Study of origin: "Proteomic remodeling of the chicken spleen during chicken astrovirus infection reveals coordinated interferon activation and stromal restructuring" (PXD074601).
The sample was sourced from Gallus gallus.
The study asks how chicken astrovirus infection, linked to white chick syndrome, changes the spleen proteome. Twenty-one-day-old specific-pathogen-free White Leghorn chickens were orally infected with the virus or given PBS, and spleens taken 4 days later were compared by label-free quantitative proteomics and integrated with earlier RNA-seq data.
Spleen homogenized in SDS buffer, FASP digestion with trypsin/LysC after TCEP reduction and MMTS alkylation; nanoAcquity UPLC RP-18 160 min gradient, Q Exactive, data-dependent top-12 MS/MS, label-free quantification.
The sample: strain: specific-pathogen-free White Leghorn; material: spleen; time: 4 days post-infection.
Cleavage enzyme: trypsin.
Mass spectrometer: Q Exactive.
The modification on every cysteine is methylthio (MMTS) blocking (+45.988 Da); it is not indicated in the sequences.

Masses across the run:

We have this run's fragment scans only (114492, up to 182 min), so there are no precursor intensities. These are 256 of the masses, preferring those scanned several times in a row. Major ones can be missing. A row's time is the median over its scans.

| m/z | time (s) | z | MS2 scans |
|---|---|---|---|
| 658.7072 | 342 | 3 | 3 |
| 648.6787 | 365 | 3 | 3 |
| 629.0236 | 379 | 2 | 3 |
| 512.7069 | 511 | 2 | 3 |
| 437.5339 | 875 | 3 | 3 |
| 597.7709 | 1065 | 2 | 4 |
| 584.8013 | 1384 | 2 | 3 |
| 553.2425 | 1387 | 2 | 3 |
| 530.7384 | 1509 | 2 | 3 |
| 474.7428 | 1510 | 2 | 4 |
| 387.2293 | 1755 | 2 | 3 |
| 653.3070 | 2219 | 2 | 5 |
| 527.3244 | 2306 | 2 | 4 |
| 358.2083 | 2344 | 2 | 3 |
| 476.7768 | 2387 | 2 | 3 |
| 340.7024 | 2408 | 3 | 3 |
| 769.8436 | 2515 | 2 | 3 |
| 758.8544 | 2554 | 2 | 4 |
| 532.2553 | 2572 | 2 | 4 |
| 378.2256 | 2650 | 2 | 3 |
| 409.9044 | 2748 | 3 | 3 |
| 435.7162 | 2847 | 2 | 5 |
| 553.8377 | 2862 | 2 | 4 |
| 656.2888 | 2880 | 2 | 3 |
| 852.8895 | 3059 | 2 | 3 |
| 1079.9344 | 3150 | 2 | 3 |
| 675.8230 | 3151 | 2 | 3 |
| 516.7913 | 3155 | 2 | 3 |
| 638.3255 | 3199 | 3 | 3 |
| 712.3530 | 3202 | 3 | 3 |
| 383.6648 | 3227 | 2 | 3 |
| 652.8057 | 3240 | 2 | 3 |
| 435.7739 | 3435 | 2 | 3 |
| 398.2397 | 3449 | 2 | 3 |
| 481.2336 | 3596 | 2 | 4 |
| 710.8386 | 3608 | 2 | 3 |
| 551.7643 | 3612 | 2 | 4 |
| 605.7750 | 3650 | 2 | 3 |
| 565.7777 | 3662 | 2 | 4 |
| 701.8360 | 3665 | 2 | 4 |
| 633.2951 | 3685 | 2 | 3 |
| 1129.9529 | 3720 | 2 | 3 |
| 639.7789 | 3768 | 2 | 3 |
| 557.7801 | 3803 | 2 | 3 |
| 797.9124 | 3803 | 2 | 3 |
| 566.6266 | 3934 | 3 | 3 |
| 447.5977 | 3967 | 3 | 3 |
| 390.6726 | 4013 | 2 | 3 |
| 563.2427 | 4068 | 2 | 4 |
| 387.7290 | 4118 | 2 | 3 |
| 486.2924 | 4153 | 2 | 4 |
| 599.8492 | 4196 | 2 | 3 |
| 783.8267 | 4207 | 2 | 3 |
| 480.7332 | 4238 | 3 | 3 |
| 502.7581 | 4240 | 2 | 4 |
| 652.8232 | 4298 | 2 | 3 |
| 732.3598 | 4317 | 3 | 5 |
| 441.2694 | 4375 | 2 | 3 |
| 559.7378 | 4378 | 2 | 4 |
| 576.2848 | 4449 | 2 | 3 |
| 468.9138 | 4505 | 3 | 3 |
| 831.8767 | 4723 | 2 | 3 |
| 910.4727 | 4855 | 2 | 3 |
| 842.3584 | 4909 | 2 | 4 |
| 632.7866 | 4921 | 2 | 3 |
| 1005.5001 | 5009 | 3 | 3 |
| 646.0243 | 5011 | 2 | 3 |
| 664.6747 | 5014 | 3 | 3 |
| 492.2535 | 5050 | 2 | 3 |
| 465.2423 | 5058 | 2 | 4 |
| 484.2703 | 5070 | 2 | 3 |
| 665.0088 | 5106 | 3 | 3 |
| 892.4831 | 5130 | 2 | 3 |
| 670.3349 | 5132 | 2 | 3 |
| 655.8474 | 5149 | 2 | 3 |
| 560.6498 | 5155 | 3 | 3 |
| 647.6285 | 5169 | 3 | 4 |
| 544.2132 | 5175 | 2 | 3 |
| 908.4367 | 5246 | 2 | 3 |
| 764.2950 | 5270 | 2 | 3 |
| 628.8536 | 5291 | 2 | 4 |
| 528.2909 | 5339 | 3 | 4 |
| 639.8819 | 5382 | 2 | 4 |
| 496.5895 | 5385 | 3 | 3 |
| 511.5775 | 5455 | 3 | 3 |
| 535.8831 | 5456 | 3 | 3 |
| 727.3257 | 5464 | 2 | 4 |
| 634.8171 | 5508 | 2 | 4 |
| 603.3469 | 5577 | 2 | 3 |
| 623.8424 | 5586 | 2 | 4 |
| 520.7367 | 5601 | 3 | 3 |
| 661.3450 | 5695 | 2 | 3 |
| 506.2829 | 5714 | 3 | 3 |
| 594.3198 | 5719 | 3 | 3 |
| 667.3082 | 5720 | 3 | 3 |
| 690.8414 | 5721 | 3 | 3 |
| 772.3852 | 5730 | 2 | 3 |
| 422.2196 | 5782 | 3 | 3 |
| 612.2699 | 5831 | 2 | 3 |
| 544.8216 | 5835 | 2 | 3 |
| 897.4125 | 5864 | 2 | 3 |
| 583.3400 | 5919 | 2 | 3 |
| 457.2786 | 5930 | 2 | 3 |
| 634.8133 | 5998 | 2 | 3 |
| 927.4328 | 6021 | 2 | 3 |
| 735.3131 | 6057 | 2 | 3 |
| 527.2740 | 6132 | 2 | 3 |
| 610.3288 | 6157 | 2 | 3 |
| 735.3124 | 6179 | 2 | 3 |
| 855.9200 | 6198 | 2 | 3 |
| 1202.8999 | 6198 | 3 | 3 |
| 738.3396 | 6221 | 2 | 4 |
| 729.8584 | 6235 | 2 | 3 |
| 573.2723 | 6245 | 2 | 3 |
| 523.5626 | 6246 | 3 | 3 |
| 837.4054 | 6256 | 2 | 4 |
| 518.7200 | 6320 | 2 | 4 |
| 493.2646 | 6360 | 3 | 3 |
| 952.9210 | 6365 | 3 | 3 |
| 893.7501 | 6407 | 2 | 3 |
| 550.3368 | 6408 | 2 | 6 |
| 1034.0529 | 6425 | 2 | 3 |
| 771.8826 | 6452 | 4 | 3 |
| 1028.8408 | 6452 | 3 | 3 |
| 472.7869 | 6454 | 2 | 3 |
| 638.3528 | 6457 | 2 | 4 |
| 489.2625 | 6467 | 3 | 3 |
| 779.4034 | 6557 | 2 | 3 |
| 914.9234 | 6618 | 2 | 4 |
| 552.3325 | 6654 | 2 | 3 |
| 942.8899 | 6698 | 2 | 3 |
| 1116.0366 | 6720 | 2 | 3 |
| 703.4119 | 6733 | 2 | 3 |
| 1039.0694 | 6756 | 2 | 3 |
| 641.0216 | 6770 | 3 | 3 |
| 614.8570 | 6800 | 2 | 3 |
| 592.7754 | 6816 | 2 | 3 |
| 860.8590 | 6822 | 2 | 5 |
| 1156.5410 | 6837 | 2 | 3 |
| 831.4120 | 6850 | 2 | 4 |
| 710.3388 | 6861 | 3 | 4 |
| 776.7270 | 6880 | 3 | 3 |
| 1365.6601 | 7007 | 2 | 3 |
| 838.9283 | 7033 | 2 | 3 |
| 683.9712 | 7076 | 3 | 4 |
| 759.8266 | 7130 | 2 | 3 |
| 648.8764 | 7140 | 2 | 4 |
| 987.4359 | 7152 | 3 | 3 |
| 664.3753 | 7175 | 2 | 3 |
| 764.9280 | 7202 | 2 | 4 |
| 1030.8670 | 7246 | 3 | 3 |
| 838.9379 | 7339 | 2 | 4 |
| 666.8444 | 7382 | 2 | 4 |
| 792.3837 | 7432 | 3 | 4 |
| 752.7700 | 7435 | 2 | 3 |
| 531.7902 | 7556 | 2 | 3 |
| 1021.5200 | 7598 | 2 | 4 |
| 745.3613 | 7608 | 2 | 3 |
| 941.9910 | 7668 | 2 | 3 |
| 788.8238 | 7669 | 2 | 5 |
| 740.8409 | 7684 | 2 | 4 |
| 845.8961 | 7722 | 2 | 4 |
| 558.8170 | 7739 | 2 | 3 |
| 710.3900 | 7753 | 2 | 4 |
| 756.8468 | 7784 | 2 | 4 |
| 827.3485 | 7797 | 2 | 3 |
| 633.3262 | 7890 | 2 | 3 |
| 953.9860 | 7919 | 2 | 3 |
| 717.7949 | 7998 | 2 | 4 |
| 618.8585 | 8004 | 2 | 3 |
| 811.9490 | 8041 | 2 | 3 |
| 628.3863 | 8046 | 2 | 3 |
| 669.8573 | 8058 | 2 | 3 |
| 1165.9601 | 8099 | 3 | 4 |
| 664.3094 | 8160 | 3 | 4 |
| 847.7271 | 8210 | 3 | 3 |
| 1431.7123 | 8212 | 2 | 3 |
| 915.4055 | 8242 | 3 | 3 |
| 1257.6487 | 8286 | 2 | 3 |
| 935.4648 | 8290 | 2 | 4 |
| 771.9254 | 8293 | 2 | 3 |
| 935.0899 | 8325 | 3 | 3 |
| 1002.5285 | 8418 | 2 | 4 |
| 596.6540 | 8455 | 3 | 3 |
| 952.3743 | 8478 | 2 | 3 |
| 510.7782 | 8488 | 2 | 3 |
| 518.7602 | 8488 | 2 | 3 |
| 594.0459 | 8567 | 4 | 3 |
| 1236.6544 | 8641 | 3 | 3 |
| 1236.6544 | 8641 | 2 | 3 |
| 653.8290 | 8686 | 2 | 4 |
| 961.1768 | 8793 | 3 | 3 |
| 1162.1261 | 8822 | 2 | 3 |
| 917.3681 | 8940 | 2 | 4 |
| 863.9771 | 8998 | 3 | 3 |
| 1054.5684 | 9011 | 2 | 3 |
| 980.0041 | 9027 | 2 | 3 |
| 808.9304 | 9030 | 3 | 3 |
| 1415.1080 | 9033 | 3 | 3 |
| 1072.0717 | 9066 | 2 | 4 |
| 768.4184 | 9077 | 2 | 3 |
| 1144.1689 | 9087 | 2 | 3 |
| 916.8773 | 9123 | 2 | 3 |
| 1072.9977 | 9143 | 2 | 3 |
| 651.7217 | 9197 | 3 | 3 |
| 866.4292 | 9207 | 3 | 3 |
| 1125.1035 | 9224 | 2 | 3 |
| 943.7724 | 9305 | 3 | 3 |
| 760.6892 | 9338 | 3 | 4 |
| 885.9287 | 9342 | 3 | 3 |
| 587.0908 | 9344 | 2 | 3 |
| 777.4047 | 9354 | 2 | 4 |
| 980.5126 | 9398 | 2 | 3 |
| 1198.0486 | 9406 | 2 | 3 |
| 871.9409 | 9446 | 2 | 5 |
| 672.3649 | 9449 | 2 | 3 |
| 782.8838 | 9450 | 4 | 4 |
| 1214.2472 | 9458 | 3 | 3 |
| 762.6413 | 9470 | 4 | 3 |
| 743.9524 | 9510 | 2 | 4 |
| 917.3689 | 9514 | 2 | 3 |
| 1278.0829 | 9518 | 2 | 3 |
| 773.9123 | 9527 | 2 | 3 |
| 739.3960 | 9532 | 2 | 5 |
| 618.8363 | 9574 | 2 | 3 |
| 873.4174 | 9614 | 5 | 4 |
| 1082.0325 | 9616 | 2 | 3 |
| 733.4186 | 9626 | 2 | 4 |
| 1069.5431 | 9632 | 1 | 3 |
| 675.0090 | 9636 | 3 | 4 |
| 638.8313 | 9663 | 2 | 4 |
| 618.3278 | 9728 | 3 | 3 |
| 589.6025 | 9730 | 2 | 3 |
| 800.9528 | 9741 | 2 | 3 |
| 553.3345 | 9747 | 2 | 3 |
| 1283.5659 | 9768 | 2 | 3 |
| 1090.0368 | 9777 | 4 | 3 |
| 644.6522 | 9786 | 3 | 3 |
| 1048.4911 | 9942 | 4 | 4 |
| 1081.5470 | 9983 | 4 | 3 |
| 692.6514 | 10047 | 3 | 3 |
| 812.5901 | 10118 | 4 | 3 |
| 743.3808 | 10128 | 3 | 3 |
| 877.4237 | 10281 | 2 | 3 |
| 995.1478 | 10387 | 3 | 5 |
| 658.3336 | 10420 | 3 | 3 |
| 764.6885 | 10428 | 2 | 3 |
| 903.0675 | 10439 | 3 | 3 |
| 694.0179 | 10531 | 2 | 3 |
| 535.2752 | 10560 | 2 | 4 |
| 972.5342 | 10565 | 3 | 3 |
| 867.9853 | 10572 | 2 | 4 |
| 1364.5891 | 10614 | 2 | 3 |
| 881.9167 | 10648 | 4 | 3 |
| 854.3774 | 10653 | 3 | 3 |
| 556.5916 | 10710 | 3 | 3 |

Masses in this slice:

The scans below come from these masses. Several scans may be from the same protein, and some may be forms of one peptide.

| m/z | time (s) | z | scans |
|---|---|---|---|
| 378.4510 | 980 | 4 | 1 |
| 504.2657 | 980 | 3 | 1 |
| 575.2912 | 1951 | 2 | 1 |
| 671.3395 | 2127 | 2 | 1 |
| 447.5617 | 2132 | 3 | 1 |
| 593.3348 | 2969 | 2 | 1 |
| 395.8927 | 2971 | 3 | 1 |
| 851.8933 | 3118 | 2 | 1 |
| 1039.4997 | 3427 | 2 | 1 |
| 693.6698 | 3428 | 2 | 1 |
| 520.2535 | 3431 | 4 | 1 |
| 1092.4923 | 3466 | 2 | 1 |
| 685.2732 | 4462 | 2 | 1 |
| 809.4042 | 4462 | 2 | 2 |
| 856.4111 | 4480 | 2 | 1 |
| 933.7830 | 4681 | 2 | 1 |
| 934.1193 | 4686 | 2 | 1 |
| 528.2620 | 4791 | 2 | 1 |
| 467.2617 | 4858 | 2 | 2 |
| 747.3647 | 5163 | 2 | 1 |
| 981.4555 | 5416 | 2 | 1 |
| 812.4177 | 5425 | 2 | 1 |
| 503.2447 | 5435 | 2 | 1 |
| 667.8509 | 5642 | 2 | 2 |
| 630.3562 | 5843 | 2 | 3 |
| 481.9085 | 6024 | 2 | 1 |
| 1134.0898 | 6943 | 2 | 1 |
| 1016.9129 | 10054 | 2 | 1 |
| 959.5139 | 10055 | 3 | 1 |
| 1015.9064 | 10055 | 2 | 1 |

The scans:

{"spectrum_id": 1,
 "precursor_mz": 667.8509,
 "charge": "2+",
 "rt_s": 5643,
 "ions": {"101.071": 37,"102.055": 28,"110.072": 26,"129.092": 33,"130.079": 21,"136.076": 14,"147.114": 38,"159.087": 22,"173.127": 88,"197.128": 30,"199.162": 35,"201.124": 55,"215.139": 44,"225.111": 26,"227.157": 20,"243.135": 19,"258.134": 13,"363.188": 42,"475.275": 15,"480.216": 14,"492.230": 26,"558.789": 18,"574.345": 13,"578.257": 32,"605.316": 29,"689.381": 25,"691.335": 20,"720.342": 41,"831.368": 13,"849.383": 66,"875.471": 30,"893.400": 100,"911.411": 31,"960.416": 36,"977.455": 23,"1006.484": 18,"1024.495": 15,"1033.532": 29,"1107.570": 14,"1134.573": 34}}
Candidate sequences:
  SLTGTWDVNTLK [99%]
Marked peaks: y1 (147.114); y5 (574.345); y6 (689.381); y7 (875.471); y9 (1033.532); y10 (1134.573); b2 (201.124); y10-H2O++ (558.789); a2 (173.127)

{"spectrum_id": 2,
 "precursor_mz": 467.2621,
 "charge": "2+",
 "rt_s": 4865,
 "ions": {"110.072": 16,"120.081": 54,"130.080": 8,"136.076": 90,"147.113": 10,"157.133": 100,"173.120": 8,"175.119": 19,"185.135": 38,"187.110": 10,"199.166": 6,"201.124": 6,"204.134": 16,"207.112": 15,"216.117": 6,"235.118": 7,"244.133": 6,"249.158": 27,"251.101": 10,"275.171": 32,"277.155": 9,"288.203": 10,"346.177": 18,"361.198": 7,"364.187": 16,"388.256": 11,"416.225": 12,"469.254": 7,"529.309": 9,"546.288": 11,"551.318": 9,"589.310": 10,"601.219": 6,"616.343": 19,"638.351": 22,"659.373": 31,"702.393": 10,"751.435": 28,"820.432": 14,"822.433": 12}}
Candidate sequences:
  LGFSLSPGR [99%]
Marked peaks: y1 (175.119); y4 (416.225); y5 (529.309); y6 (616.343); y8 (820.432); imm(F) (120.081)

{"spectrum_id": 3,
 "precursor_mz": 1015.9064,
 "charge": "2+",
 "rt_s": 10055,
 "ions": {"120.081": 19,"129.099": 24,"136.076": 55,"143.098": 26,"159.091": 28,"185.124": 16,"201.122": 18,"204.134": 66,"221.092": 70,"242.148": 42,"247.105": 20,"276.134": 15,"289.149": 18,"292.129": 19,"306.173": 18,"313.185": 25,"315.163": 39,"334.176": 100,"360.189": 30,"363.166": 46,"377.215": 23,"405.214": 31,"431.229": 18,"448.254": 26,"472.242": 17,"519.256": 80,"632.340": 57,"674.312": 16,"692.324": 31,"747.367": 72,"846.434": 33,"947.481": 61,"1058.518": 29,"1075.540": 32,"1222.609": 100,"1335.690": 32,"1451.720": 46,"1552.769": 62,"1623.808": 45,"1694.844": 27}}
Candidate sequences:
  SLCPFYGEDFYCEIPR [60%]
Marked peaks: b2 (201.122); imm(F) (120.081); imm(Y) (136.076)

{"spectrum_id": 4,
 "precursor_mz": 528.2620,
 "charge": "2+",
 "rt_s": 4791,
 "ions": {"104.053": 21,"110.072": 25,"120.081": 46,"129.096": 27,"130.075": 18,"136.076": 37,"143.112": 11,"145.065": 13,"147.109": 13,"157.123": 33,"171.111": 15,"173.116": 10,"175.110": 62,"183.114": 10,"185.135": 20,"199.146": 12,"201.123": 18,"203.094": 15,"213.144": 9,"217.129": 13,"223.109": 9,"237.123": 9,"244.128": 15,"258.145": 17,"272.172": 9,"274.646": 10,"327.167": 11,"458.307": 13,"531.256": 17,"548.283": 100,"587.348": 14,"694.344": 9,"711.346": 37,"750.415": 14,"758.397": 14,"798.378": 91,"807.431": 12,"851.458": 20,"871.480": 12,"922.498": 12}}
Candidate sequences:
  SGLSYPFER [90%]
Marked peaks: y4 (548.283); y4++ (274.646); y5 (711.346); y6 (798.378); b3 (258.145); y4-NH3 (531.256); b4-H2O (327.167); LS-H2O internal (183.114); LS internal (201.123); imm(F) (120.081); imm(Y) (136.076)

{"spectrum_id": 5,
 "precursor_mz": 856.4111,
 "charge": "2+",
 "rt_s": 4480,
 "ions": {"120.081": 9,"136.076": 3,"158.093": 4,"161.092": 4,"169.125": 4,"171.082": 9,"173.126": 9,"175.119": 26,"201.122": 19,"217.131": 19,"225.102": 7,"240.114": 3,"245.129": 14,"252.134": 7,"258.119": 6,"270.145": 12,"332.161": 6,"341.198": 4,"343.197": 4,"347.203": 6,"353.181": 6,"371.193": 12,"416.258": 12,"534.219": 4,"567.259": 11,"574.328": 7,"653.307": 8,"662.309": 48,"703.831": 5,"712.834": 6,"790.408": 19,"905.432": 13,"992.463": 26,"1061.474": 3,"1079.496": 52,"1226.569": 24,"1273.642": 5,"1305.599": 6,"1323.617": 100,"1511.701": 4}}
Candidate sequences:
  LSSTPFSSDESGGLTAR [99%]
Marked peaks: y1 (175.119); y3 (347.203); y6 (574.328); y8 (790.408); y9 (905.432); y10 (992.463); y11 (1079.496); y12 (1226.569); y13 (1323.617); y13++ (662.309); y14++ (712.834); y15 (1511.701); b2 (201.122); y1-NH3 (158.093); y11-H2O (1061.474); y13-H2O (1305.599); y13-H2O++ (653.307); y14-H2O++ (703.831); b3-H2O (270.145); b4-H2O (371.193); a2 (173.126); PF-CO internal (217.131); PF internal (245.129); PFS internal (332.161); GLTA internal (343.197); PFSSD internal (534.219); imm(F) (120.081)

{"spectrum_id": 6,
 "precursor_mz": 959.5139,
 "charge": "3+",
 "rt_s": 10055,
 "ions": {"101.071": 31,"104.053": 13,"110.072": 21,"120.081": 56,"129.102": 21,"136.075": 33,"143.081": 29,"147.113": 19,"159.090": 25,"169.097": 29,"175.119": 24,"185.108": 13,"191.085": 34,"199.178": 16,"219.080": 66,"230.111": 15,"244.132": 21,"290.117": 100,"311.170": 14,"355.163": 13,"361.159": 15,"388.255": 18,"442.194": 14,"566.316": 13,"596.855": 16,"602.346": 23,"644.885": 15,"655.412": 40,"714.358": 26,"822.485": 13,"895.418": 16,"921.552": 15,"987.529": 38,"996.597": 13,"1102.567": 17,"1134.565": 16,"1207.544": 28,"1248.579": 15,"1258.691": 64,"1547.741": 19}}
Candidate sequences:
  SMAAPADASPVPHYVISSVLDLPAVLQK [90%]
Marked peaks: y1 (147.113); y3 (388.255); y6 (655.412); y24++ (1258.691); b2 (219.080); b3 (290.117); y1-H2O (129.102); a2 (191.085); AA internal (143.081); AP internal (169.097); AAPA internal (311.170); APAD internal (355.163); PADAS internal (442.194); imm(Q) (101.071); imm(M) (104.053); imm(H) (110.072); imm(Y) (136.075)

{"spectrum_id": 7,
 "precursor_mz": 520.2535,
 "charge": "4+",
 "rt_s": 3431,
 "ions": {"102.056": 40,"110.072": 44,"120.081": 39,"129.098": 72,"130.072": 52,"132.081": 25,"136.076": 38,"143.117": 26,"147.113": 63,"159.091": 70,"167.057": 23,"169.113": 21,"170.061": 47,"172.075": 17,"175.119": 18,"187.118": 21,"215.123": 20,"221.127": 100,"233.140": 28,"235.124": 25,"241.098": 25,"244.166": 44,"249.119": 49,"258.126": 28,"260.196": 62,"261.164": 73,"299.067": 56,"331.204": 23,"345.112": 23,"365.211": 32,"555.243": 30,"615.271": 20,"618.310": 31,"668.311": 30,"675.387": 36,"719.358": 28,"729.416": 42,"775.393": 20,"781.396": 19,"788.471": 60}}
Candidate sequences:
  WAVSEVQHHDGITGTESPK [90%]
Marked peaks: y1 (147.113); y2 (244.166); y6 (618.310); y7 (719.358); b2 (258.126); b11-NH3++ (615.271); imm(E) (102.056); imm(H) (110.072); imm(W) (159.091)

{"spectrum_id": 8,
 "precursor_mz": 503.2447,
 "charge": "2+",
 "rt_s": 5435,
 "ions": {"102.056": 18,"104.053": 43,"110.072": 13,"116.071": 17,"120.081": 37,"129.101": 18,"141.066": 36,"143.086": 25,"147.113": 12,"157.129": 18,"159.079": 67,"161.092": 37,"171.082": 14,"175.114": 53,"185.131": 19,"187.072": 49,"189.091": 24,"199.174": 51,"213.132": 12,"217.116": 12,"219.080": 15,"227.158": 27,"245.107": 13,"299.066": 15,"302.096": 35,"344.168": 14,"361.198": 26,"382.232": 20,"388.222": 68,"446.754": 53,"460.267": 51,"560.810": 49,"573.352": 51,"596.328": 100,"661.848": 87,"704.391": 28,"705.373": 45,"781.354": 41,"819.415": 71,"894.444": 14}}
Candidate sequences:
  GEDMLVWR [99%]
Marked peaks: y2 (361.198); y3 (460.267); y4 (573.352); y5 (704.391); y6 (819.415); b2 (187.072); b3 (302.096); y2-NH3 (344.168); a2 (159.079); imm(E) (102.056); imm(M) (104.053)

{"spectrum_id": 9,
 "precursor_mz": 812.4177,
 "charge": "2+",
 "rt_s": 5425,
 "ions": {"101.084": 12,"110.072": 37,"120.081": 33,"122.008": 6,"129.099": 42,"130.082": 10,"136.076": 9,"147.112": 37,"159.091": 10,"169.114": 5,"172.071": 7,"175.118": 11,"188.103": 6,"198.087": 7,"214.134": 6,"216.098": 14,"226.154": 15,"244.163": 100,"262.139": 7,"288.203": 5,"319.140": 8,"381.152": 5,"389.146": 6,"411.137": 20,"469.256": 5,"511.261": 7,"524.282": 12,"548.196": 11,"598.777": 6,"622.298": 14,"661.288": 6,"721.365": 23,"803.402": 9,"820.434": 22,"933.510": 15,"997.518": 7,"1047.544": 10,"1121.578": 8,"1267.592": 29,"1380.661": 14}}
Candidate sequences:
  IQDHQVVINCAIPK [99%]
Marked peaks: y1 (147.112); y2 (244.163); b5 (622.298); b6 (721.365); b7 (820.434); b8 (933.510); b9 (1047.544); b9++ (524.282); b10++ (598.777); b11 (1267.592); b12 (1380.661); y2-H2O (226.154); p-H2O++ (803.402); QDH internal (381.152); imm(H) (110.072)

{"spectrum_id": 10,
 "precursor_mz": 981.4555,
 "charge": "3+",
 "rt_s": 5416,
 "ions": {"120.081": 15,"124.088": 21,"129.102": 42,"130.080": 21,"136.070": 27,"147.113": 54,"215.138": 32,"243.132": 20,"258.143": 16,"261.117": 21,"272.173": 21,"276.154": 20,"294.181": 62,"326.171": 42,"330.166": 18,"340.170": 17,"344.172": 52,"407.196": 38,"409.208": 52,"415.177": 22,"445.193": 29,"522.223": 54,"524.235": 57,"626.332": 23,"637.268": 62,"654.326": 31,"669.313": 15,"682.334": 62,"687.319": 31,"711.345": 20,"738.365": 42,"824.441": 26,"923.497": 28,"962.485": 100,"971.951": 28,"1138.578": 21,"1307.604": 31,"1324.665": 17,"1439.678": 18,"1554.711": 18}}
Candidate sequences: none found

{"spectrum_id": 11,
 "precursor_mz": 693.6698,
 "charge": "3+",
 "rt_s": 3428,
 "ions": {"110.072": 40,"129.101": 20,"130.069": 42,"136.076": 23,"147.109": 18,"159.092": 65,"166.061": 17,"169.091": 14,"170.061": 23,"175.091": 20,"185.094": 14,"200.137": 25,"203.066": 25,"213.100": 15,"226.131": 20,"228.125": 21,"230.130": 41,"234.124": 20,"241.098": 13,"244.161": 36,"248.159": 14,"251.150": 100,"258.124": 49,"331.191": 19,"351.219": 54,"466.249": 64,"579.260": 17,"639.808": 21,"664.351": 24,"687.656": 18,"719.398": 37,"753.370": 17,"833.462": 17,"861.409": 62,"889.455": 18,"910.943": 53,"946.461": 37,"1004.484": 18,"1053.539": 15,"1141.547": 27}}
Candidate sequences:
  WAVSEVQHHDGITGTESPK as its M+1 isotope [99%]
Marked peaks: y2 (244.161); y3 (331.191); y9 (889.455); y10 (1004.484); y11 (1141.547); y12++ (639.808); y14++ (753.370); y16++ (861.409); y17++ (910.943); y18++ (946.461); b2 (258.124); y1-H2O (129.101); a2 (230.130); p-NH3+++ (687.656); SP internal (185.094); imm(H) (110.072); imm(W) (159.092)

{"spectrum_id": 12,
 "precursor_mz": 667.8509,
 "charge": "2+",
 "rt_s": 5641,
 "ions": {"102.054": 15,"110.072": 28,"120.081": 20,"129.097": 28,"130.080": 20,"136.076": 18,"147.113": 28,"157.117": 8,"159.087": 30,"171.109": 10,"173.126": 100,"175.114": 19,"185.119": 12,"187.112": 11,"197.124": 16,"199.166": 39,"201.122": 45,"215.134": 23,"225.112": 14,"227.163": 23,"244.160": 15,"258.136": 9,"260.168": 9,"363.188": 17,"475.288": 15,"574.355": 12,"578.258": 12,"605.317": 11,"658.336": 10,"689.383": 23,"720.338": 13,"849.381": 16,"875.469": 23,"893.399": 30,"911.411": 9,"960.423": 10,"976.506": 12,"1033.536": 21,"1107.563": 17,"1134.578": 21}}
The same precursor as scan 1 and at about the same time. The peaks in common include that scan's b2, y1, y5, y6, y7, y9 and y10.
Candidate sequences:
  SLTGTWDVNTLK [99%]
Marked peaks: y1 (147.113); y4 (475.288); y5 (574.355); y6 (689.383); y7 (875.469); y8 (976.506); y9 (1033.536); y10 (1134.578); b2 (201.122); a2 (173.126)

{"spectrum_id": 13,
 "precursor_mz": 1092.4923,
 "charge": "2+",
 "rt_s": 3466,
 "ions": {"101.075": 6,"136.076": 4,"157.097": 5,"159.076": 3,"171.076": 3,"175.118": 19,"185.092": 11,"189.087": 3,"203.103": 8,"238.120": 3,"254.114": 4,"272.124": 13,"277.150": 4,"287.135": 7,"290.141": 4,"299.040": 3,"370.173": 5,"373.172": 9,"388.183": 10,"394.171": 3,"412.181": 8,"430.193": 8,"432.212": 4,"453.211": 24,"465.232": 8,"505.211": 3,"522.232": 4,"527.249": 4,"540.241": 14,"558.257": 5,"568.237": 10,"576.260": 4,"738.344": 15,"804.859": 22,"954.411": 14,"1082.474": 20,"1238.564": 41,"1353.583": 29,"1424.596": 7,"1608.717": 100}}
Candidate sequences:
  STTTGQPSAN[Deamidated]GVQSEGLDYDR [90%]
Marked peaks: y1 (175.118); y2 (290.141); y3 (453.211); y4 (568.237); y6 (738.344); y8 (954.411); y9 (1082.474); y11 (1238.564); y12 (1353.583); y15 (1608.717); y15++ (804.859); b2 (189.087); b6 (576.260); b2-H2O (171.076); b3-H2O (272.124); b4-H2O (373.172); b5-H2O (430.193); b6-H2O (558.257); GV internal (157.097); TG internal (159.076); PS internal (185.092); TT internal (203.103); TGQ internal (287.135); GQPS internal (370.173); TTGQ internal (388.183); PSAN[Deamidated]GV internal (527.249); imm(Y) (136.076)

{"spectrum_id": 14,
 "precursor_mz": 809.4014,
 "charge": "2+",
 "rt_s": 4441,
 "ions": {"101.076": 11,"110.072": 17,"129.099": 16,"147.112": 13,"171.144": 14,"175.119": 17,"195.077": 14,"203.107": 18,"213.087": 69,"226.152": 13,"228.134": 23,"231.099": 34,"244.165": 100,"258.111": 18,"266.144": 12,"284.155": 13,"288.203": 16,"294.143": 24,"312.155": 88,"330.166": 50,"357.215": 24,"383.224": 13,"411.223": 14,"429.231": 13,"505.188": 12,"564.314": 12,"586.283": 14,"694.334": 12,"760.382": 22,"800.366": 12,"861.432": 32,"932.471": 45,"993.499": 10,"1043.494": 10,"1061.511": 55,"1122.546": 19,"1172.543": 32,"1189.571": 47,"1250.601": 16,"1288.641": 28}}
Candidate sequences:
  ETVVQEATSNSDIPK [99%]
Marked peaks: y1 (147.112); y2 (244.165); y7 (760.382); y8 (861.432); y9 (932.471); y10 (1061.511); y11 (1189.571); y12 (1288.641); b2 (231.099); b3 (330.166); b4 (429.231); y10-H2O (1043.494); y11-NH3 (1172.543); y11-H2O++ (586.283); b2-H2O (213.087); b3-H2O (312.155); b4-H2O (411.223); VQ internal (228.134); QE internal (258.111)

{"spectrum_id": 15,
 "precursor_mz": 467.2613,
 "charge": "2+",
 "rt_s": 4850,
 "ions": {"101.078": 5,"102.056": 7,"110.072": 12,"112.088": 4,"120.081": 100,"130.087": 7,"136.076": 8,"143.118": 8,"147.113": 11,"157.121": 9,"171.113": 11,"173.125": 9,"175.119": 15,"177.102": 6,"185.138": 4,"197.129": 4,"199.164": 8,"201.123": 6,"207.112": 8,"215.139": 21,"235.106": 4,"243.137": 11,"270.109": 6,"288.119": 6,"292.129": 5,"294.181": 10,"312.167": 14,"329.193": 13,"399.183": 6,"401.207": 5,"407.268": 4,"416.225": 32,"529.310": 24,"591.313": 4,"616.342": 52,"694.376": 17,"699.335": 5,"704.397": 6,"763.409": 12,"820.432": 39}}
The same precursor as scan 2 and at about the same time. Shared peaks include that scan's y1, y4, y5, y6 and y8.
Candidate sequences:
  LGFSLSPGR [99%]
Marked peaks: y1 (175.119); y3 (329.193); y4 (416.225); y5 (529.310); y6 (616.342); y7 (763.409); y8 (820.432); b2 (171.113); y3-NH3 (312.167); a2 (143.118); SL internal (201.123); FS-CO internal (207.112); FS internal (235.106); GFS internal (292.129); imm(R-NH3) (112.088); imm(F) (120.081)

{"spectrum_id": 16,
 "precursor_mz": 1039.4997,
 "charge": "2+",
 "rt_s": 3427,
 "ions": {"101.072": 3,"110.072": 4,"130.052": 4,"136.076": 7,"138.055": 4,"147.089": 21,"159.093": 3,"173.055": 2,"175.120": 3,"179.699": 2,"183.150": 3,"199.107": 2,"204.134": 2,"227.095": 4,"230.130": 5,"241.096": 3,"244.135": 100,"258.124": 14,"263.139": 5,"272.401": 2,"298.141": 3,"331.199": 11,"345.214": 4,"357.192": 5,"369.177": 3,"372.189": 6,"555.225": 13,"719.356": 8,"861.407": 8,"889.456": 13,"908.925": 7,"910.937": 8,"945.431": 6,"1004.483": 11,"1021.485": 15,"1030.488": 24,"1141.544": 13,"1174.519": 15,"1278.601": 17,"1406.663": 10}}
Candidate sequences:
  WAVSEVQHHDGITGTESPK [99%]
Marked peaks: y3 (331.199); y7 (719.356); y9 (889.456); y10 (1004.483); y11 (1141.544); y12 (1278.601); y13 (1406.663); y16++ (861.407); y17++ (910.937); b2 (258.124); b3 (357.192); b17-H2O++ (908.925); a2 (230.130); p-H2O++ (1030.488); DG internal (173.055); imm(Q) (101.072); imm(H) (110.072); imm(W) (159.093)

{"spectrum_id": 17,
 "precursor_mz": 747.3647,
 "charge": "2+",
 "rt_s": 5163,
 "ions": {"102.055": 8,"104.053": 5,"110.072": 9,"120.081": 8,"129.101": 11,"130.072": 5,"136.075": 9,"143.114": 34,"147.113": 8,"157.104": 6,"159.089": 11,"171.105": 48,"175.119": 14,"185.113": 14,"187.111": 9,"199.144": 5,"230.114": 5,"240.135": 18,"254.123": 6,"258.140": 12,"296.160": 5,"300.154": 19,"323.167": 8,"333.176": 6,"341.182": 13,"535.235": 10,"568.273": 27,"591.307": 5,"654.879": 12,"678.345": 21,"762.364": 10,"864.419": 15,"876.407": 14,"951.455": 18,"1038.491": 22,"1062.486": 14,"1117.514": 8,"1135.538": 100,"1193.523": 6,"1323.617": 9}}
Candidate sequences:
  GLSTPSSWSSSLER [99%]
Marked peaks: y1 (175.119); y5 (591.307); y6 (678.345); y7 (864.419); y8 (951.455); y9 (1038.491); y10 (1135.538); y10++ (568.273); y12 (1323.617); b3 (258.140); y10-H2O (1117.514); b3-H2O (240.135); b4-H2O (341.182); imm(E) (102.055); imm(W) (159.089)
Probable second peptide in the scan: LGEMWNNLSDGEK, charge 2, m/z 746.84; its peaks: y1 (147.113); b3 (300.154); y3 (333.176); y5 (535.235); y7 (762.364); y8 (876.407); y9 (1062.486); y10 (1193.523)

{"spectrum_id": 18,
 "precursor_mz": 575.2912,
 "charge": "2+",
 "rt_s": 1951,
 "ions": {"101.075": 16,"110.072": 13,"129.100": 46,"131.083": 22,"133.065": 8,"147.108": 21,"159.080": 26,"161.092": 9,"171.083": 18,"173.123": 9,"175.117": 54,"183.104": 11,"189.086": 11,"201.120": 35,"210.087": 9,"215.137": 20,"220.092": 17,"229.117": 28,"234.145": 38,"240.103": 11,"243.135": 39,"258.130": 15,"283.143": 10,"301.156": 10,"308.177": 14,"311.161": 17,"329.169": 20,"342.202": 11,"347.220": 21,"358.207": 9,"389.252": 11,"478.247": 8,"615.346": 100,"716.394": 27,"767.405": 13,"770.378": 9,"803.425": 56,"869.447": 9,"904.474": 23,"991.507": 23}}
Candidate sequences:
  ASSTSTPELTR [99%]
Marked peaks: y1 (175.117); y3 (389.252); y5 (615.346); y5++ (308.177); y6 (716.394); y7 (803.425); y8 (904.474); y9 (991.507); a2 (131.083)

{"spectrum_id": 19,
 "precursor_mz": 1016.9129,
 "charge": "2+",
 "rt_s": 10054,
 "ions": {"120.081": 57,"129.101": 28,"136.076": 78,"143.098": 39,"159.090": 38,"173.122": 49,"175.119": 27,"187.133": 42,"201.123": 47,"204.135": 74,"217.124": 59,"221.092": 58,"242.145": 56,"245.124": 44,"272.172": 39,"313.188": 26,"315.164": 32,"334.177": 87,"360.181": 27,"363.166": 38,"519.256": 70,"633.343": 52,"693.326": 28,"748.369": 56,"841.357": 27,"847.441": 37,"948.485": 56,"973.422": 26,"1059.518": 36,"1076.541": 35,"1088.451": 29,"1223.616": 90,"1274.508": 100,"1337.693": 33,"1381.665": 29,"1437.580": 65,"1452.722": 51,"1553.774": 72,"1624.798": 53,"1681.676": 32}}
Candidate sequences:
  SLCPFYGEDFYCEIPR as its M+2 isotope [99%]
Marked peaks: y1 (175.119); y2 (272.172); y7 (973.422); y8 (1088.451); y10 (1274.508); y11 (1437.580); y13++ (841.357); b2 (201.123); imm(F) (120.081); imm(Y) (136.076)

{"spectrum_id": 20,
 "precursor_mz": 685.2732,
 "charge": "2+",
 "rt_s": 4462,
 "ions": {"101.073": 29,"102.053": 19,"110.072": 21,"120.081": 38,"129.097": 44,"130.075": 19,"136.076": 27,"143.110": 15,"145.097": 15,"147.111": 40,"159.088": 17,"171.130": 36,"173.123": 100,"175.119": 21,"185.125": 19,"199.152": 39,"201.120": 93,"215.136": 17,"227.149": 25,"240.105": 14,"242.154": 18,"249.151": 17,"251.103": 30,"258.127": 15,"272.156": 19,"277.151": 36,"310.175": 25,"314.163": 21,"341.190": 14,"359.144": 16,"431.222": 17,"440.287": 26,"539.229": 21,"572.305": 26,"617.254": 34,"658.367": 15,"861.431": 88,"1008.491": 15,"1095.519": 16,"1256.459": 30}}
Candidate sequences:
  ISEEDEQGWCK [90%]
Marked peaks: y1 (147.111); y10 (1256.459); b2 (201.120); imm(E) (102.053)

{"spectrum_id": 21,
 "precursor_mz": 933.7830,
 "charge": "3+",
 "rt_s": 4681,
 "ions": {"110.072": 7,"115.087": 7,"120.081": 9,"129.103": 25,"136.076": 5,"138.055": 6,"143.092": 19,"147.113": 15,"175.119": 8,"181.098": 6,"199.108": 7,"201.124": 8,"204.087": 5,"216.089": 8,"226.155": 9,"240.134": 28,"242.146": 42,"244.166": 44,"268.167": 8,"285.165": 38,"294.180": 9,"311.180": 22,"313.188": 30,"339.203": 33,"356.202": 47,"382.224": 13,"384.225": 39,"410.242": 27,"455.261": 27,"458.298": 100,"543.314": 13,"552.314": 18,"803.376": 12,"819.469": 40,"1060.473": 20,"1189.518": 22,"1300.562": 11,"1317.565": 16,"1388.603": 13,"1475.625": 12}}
Candidate sequences:
  AAVAAAPAAVAAADTTSAQEEQEAETEPK as its M+1 isotope [90%]
Marked peaks: y1 (147.113); y2 (244.166); y7 (803.376); y9 (1060.473); y10 (1189.518); y11 (1317.565); y12 (1388.603); y13 (1475.625); b3 (242.146); b4 (313.188); b5 (384.225); b6 (455.261); b7 (552.314); y1-H2O (129.103); y2-H2O (226.155); y11-NH3 (1300.562); a2 (115.087); AAP internal (240.134); PAAV internal (339.203); PAAVA internal (410.242)

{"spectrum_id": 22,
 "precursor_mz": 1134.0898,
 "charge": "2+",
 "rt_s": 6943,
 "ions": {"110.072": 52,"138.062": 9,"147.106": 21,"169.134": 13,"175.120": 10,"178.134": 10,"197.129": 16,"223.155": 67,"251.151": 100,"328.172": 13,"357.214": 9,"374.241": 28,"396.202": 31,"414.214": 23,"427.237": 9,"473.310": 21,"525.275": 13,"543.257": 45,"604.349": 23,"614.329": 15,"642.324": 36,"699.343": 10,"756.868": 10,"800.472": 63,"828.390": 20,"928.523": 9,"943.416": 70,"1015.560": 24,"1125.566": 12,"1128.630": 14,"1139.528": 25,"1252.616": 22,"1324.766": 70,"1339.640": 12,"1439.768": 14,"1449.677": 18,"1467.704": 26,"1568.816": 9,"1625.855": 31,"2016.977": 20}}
Candidate sequences:
  HLYEVGEDPVLSQPVMVNLK [99%]
Marked peaks: y3 (374.241); y4 (473.310); y5 (604.349); y7 (800.472); y8 (928.523); y9 (1015.560); y10 (1128.630); y12 (1324.766); y13 (1439.768); y14 (1568.816); y15 (1625.855); b2 (251.151); b3 (414.214); b4 (543.257); b5 (642.324); b6 (699.343); b7 (828.390); b8 (943.416); b10 (1139.528); b11 (1252.616); b12 (1339.640); b13 (1467.704); y3-NH3 (357.214); b3-H2O (396.202); b13-H2O (1449.677); a2 (223.155); a5 (614.329); p-NH3++ (1125.566); PV-CO internal (169.134); PV internal (197.129); PVM internal (328.172); PVMV internal (427.237); imm(H) (110.072)

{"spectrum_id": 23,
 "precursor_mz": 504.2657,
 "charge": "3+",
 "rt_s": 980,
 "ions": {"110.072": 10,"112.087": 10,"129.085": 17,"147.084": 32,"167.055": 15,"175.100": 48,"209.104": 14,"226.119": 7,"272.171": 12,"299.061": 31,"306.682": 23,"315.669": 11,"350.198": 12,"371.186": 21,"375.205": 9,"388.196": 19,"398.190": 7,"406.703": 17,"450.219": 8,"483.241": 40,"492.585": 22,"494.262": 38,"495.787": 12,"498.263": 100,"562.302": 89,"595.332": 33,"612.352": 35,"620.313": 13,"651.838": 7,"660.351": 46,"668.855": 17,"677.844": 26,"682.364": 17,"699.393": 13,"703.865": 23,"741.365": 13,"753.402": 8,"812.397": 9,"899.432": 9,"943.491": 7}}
Candidate sequences:
  SSGRPQQASPSRPR [90%]
Marked peaks: y2 (272.171); y5 (612.352); y5++ (306.682); y6 (699.393); y6++ (350.198); y10++ (562.302); b4 (388.196); b7 (741.365); b7++ (371.186); b8 (812.397); b8++ (406.703); b9 (899.432); b9++ (450.219); b12++ (620.313); y5-NH3 (595.332); y6-NH3 (682.364); y7-NH3 (753.402); y12-NH3++ (660.351); y13-NH3++ (703.865); b8-NH3++ (398.190); p-H2O+++ (498.263); PQ internal (226.119); imm(R-NH3) (112.087)

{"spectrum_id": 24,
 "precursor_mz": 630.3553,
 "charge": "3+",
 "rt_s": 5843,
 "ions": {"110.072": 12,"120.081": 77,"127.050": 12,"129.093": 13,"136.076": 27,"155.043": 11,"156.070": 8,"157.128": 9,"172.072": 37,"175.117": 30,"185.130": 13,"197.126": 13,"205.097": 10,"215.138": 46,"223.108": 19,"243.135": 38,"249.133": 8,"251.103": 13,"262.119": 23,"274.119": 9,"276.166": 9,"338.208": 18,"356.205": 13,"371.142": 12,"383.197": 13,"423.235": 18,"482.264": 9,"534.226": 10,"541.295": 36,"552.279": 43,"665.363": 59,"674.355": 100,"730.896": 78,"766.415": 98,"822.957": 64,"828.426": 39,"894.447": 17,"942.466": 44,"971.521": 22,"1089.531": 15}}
Candidate sequences:
  ELLALGYRPGPITETTR as its M+2 isotope [90%]
Marked peaks: y1 (175.117); y2 (276.166); y9 (971.521); y12++ (674.355); y13++ (730.896); y14++ (766.415); y15++ (822.957); b2 (243.135); b3-H2O (338.208); a2 (215.138); LA internal (185.130); imm(Y) (136.076)

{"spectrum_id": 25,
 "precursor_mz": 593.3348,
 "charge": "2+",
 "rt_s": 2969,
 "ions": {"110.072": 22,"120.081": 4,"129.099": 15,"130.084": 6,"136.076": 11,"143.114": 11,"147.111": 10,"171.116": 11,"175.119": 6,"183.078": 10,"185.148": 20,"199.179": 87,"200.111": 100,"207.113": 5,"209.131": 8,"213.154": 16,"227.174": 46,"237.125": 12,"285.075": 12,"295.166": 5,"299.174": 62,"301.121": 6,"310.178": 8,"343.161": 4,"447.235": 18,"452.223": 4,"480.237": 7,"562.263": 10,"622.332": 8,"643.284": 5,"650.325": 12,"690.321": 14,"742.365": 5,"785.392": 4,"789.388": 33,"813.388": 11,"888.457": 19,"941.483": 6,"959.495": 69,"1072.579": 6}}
Candidate sequences:
  IIAVVQDHYK [99%]
Marked peaks: y1 (147.111); y2 (310.178); y3 (447.235); y4 (562.263); y5 (690.321); y6 (789.388); y7 (888.457); y8 (959.495); y9 (1072.579); b2 (227.174); y8-H2O (941.483); a2 (199.179); VQD internal (343.161); imm(H) (110.072); imm(Y) (136.076)

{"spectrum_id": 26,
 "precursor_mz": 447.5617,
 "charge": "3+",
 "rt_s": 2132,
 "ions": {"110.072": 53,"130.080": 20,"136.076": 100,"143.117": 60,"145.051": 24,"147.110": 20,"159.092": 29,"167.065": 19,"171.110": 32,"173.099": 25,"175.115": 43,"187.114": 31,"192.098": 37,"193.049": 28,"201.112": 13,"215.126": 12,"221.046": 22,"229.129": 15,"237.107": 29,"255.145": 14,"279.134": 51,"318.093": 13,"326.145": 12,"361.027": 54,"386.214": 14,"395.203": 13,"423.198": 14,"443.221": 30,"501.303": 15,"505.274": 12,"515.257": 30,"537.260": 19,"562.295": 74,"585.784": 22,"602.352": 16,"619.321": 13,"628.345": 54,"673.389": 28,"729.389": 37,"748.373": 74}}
Candidate sequences:
  VAPSTHWGTTAGR [99%]
Marked peaks: y5 (505.274); y6 (562.295); y7 (748.373); y8++ (443.221); y10++ (537.260); y11++ (585.784); y4-H2O (386.214); a2 (143.117); STH internal (326.145); PSTH internal (423.198); imm(H) (110.072); imm(W) (159.092)

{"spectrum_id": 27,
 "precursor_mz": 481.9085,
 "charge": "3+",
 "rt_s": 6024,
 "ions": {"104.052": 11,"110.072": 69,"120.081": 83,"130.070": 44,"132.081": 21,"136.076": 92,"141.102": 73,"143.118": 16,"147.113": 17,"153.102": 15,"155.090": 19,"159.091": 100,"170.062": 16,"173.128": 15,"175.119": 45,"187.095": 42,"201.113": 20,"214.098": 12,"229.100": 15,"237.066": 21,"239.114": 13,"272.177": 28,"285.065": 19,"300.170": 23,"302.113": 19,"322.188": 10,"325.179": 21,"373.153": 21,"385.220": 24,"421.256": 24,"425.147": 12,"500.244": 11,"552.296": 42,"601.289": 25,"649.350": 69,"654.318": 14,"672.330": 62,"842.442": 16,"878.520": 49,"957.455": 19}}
Candidate sequences:
  LWWDAVATDTHK as its M+1 isotope [99%]
Marked peaks: y1 (147.113); y3 (385.220); y4 (500.244); y6 (672.330); y8 (842.442); y9 (957.455); b2 (300.170); b4 (601.289); y6-H2O (654.318); a2 (272.177); WDA internal (373.153); imm(H) (110.072); imm(W) (159.091)

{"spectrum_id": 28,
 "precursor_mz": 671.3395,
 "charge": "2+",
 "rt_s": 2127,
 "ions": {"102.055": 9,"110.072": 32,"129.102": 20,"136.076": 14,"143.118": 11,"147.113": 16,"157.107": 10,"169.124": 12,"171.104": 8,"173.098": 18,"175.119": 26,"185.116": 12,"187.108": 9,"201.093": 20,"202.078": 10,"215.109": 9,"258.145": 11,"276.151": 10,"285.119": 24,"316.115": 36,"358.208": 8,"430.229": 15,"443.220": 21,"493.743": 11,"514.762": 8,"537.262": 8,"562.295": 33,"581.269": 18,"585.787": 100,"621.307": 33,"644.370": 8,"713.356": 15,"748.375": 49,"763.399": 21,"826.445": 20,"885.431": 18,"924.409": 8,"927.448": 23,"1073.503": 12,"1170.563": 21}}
Candidate sequences:
  VAPSTHWGTTAGR as its M+1 isotope [99%]
Marked peaks: y1 (175.119); y6 (562.295); y7 (748.375); y8 (885.431); y8++ (443.220); y9++ (493.743); y10 (1073.503); y10++ (537.262); y11 (1170.563); y11++ (585.787); y12++ (621.307); y1-H2O (157.107); a2 (143.118); imm(H) (110.072)

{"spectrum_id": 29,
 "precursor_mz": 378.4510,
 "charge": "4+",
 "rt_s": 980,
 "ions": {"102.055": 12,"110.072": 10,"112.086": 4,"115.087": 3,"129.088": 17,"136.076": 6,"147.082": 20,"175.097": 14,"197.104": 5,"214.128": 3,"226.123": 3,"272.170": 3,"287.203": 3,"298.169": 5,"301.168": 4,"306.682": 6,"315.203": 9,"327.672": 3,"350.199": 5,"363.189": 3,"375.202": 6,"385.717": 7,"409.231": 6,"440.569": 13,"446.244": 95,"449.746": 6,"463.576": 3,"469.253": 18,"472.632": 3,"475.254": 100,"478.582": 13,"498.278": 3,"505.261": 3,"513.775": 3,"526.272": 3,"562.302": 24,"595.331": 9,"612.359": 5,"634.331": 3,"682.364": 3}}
The same neutral mass as scan 23, at another charge and at about the same time. Recurring here: scan 23's y2, y5, y5++, y6++ and y10++.
Candidate sequences:
  SSGRPQQASPSRPR [99%]
Marked peaks: y2 (272.170); y5 (612.359); y5++ (306.682); y6++ (350.199); y7++ (385.717); y8++ (449.746); y9++ (513.775); y10++ (562.302); y10+++ (375.202); y12+++ (446.244); y13+++ (475.254); y4-NH3 (498.278); y5-NH3 (595.331); y5-NH3++ (298.169); y6-NH3 (682.364); y9-NH3++ (505.261); GR internal (214.128); imm(R-NH3) (112.086)

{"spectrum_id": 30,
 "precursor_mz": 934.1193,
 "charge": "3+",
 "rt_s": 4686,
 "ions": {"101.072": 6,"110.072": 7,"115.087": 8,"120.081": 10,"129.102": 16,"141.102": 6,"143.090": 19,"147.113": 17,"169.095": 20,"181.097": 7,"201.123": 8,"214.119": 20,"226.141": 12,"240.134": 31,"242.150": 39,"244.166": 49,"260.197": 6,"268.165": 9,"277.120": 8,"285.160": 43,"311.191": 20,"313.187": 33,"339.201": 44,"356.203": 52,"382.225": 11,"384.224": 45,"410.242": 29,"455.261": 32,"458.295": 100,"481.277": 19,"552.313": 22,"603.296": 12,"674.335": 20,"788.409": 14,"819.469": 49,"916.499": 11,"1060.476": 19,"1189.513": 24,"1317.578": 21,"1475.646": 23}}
Candidate sequences:
  AAVAAAPAAVAAADTTSAQEEQEAETEPK as its M+2 isotope [90%]
Marked peaks: y1 (147.113); y2 (244.166); y5 (603.296); y6 (674.335); y9 (1060.476); y10 (1189.513); y11 (1317.578); y13 (1475.646); b3 (242.150); b4 (313.187); b5 (384.224); b6 (455.261); b7 (552.313); y1-H2O (129.102); a2 (115.087); AAA internal (214.119); AAP internal (240.134); PAAV internal (339.201); PAAVA internal (410.242); PAAVAA internal (481.277); imm(Q) (101.072)

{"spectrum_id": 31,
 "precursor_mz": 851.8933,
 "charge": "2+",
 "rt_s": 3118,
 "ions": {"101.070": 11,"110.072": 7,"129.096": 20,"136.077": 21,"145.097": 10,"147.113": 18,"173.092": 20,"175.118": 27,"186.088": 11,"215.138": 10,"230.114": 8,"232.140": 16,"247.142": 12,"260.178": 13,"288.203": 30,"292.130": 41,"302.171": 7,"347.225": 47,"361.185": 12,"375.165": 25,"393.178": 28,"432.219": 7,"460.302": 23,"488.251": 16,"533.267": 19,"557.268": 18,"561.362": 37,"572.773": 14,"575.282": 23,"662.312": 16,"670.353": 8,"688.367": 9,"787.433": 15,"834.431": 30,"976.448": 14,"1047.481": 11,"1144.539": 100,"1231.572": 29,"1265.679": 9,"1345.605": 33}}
Candidate sequences:
  TAGQNSPAQWETAGER [99%]
Marked peaks: y1 (175.118); y3 (361.185); y4 (432.219); y5 (533.267); y6 (662.312); y8 (976.448); y9 (1047.481); y10 (1144.539); y10++ (572.773); y11 (1231.572); y12 (1345.605); b2 (173.092); b3 (230.114); a2 (145.097); imm(Q) (101.070)

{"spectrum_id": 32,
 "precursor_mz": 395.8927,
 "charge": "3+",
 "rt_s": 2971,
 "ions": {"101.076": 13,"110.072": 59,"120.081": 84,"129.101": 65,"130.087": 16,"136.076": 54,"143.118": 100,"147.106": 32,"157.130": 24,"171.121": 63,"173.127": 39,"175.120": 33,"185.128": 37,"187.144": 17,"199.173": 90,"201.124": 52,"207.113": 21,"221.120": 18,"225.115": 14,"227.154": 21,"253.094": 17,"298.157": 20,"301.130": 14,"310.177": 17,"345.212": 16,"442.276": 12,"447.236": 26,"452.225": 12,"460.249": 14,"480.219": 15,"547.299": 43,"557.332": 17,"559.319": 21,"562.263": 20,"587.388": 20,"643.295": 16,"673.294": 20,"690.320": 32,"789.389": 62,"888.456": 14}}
Same neutral mass as scan 25, at another charge and at about the same time. The peaks in common include that scan's y2, y3, y4, y5, y6 and y7.
Candidate sequences:
  IIAVVQDHYK [98%]
Marked peaks: y2 (310.177); y3 (447.236); y4 (562.263); y5 (690.320); y6 (789.389); y7 (888.456); y1-H2O (129.101); y1-NH3 (130.087); y5-NH3 (673.294); VQDH internal (480.219); imm(H) (110.072); imm(Y) (136.076)

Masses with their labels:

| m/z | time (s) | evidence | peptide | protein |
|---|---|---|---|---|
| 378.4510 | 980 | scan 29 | SSGRPQQASPSRPR | LEMD2 |
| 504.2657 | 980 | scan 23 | SSGRPQQASPSRPR | LEMD2 |
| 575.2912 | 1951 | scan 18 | ASSTSTPELTR | Protein enabled homolog (Q90YB5) |
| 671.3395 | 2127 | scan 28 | VAPSTHWGTTAGR as its M+1 isotope | LEMD2 |
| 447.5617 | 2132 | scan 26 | VAPSTHWGTTAGR | LEMD2 |
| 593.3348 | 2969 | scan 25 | IIAVVQDHYK | LEMD2 |
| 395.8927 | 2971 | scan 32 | IIAVVQDHYK | LEMD2 |
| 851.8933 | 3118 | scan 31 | TAGQNSPAQWETAGER | LEMD2 |
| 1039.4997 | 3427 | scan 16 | WAVSEVQHHDGITGTESPK | MAN2B2 |
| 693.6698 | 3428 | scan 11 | WAVSEVQHHDGITGTESPK as its M+1 isotope | MAN2B2 |
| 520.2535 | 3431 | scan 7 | WAVSEVQHHDGITGTESPK | MAN2B2 |
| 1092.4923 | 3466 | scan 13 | STTTGQPSAN[Deamidated]GVQSEGLDYDR | Protein enabled homolog (Q90YB5) |
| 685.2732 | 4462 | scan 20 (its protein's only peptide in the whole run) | ISEEDEQGWCK | PACSIN3 (rests on one peptide) |
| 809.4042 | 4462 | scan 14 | ETVVQEATSNSDIPK | SRRM1 |
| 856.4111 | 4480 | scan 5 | LSSTPFSSDESGGLTAR | LEMD2 |
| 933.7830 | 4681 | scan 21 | AAVAAAPAAVAAADTTSAQEEQEAETEPK as its M+1 isotope | SRRM1 |
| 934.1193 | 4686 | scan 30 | AAVAAAPAAVAAADTTSAQEEQEAETEPK as its M+2 isotope | SRRM1 |
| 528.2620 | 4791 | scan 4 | SGLSYPFER | LEMD2 |
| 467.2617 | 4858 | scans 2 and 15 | LGFSLSPGR | LEMD2 |
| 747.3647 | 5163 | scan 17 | GLSTPSSWSSSLER | LEMD2 |
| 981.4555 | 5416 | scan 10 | unassigned | - |
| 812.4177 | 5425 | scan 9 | IQDHQVVINCAIPK | Protein enabled homolog (Q90YB5) |
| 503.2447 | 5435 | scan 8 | GEDMLVWR | LEMD2 |
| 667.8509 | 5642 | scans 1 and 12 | SLTGTWDVNTLK | MAN2B2 |
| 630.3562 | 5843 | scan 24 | ELLALGYRPGPITETTR as its M+2 isotope | LEMD2 |
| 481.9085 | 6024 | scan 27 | LWWDAVATDTHK as its M+1 isotope | MAN2B2 |
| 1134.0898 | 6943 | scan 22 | HLYEVGEDPVLSQPVMVNLK | MAN2B2 |
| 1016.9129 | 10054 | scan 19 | SLCPFYGEDFYCEIPR as its M+2 isotope | RASA3 |
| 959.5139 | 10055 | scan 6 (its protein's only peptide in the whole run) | SMAAPADASPVPHYVISSVLDLPAVLQK | N-acetylneuraminic acid phosphatase (Q5ZJP4) (rests on one peptide) |
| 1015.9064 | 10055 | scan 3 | SLCPFYGEDFYCEIPR (uncertain) | RASA3, if the peptide is right |

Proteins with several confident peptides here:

- Scans 1, 7, 11, 12, 16, 22 and 27: 4 peptides of Alpha-mannosidase (MAN2B2, A0A8V0Y9V3). These scans cover residues 159-170, 489-507, 1004-1023 and 1039-1050 of its 1093 residues.
- Scans 2, 4, 5, 8, 15, 17, 23, 24, 25, 26, 28, 29, 31 and 32: 10 peptides of LEM domain-containing protein 2 (LEMD2, A0A8V1AFN1). These scans cover residues 12-28, 59-81, 154-167, 262-278, 288-303, 322-343, 630-639 and 696-703 of its 715 residues.
- Scans 9, 13 and 18: 3 peptides of Protein enabled homolog (Q90YB5). These scans cover residues 53-66, 698-708 and 730-750 of its 784 residues.
- Scans 14, 21 and 30: 2 peptides of Serine/arginine repetitive matrix protein 1 (SRRM1, Q5ZMJ9). These scans cover residues 230-244 and 825-853 of its 888 residues.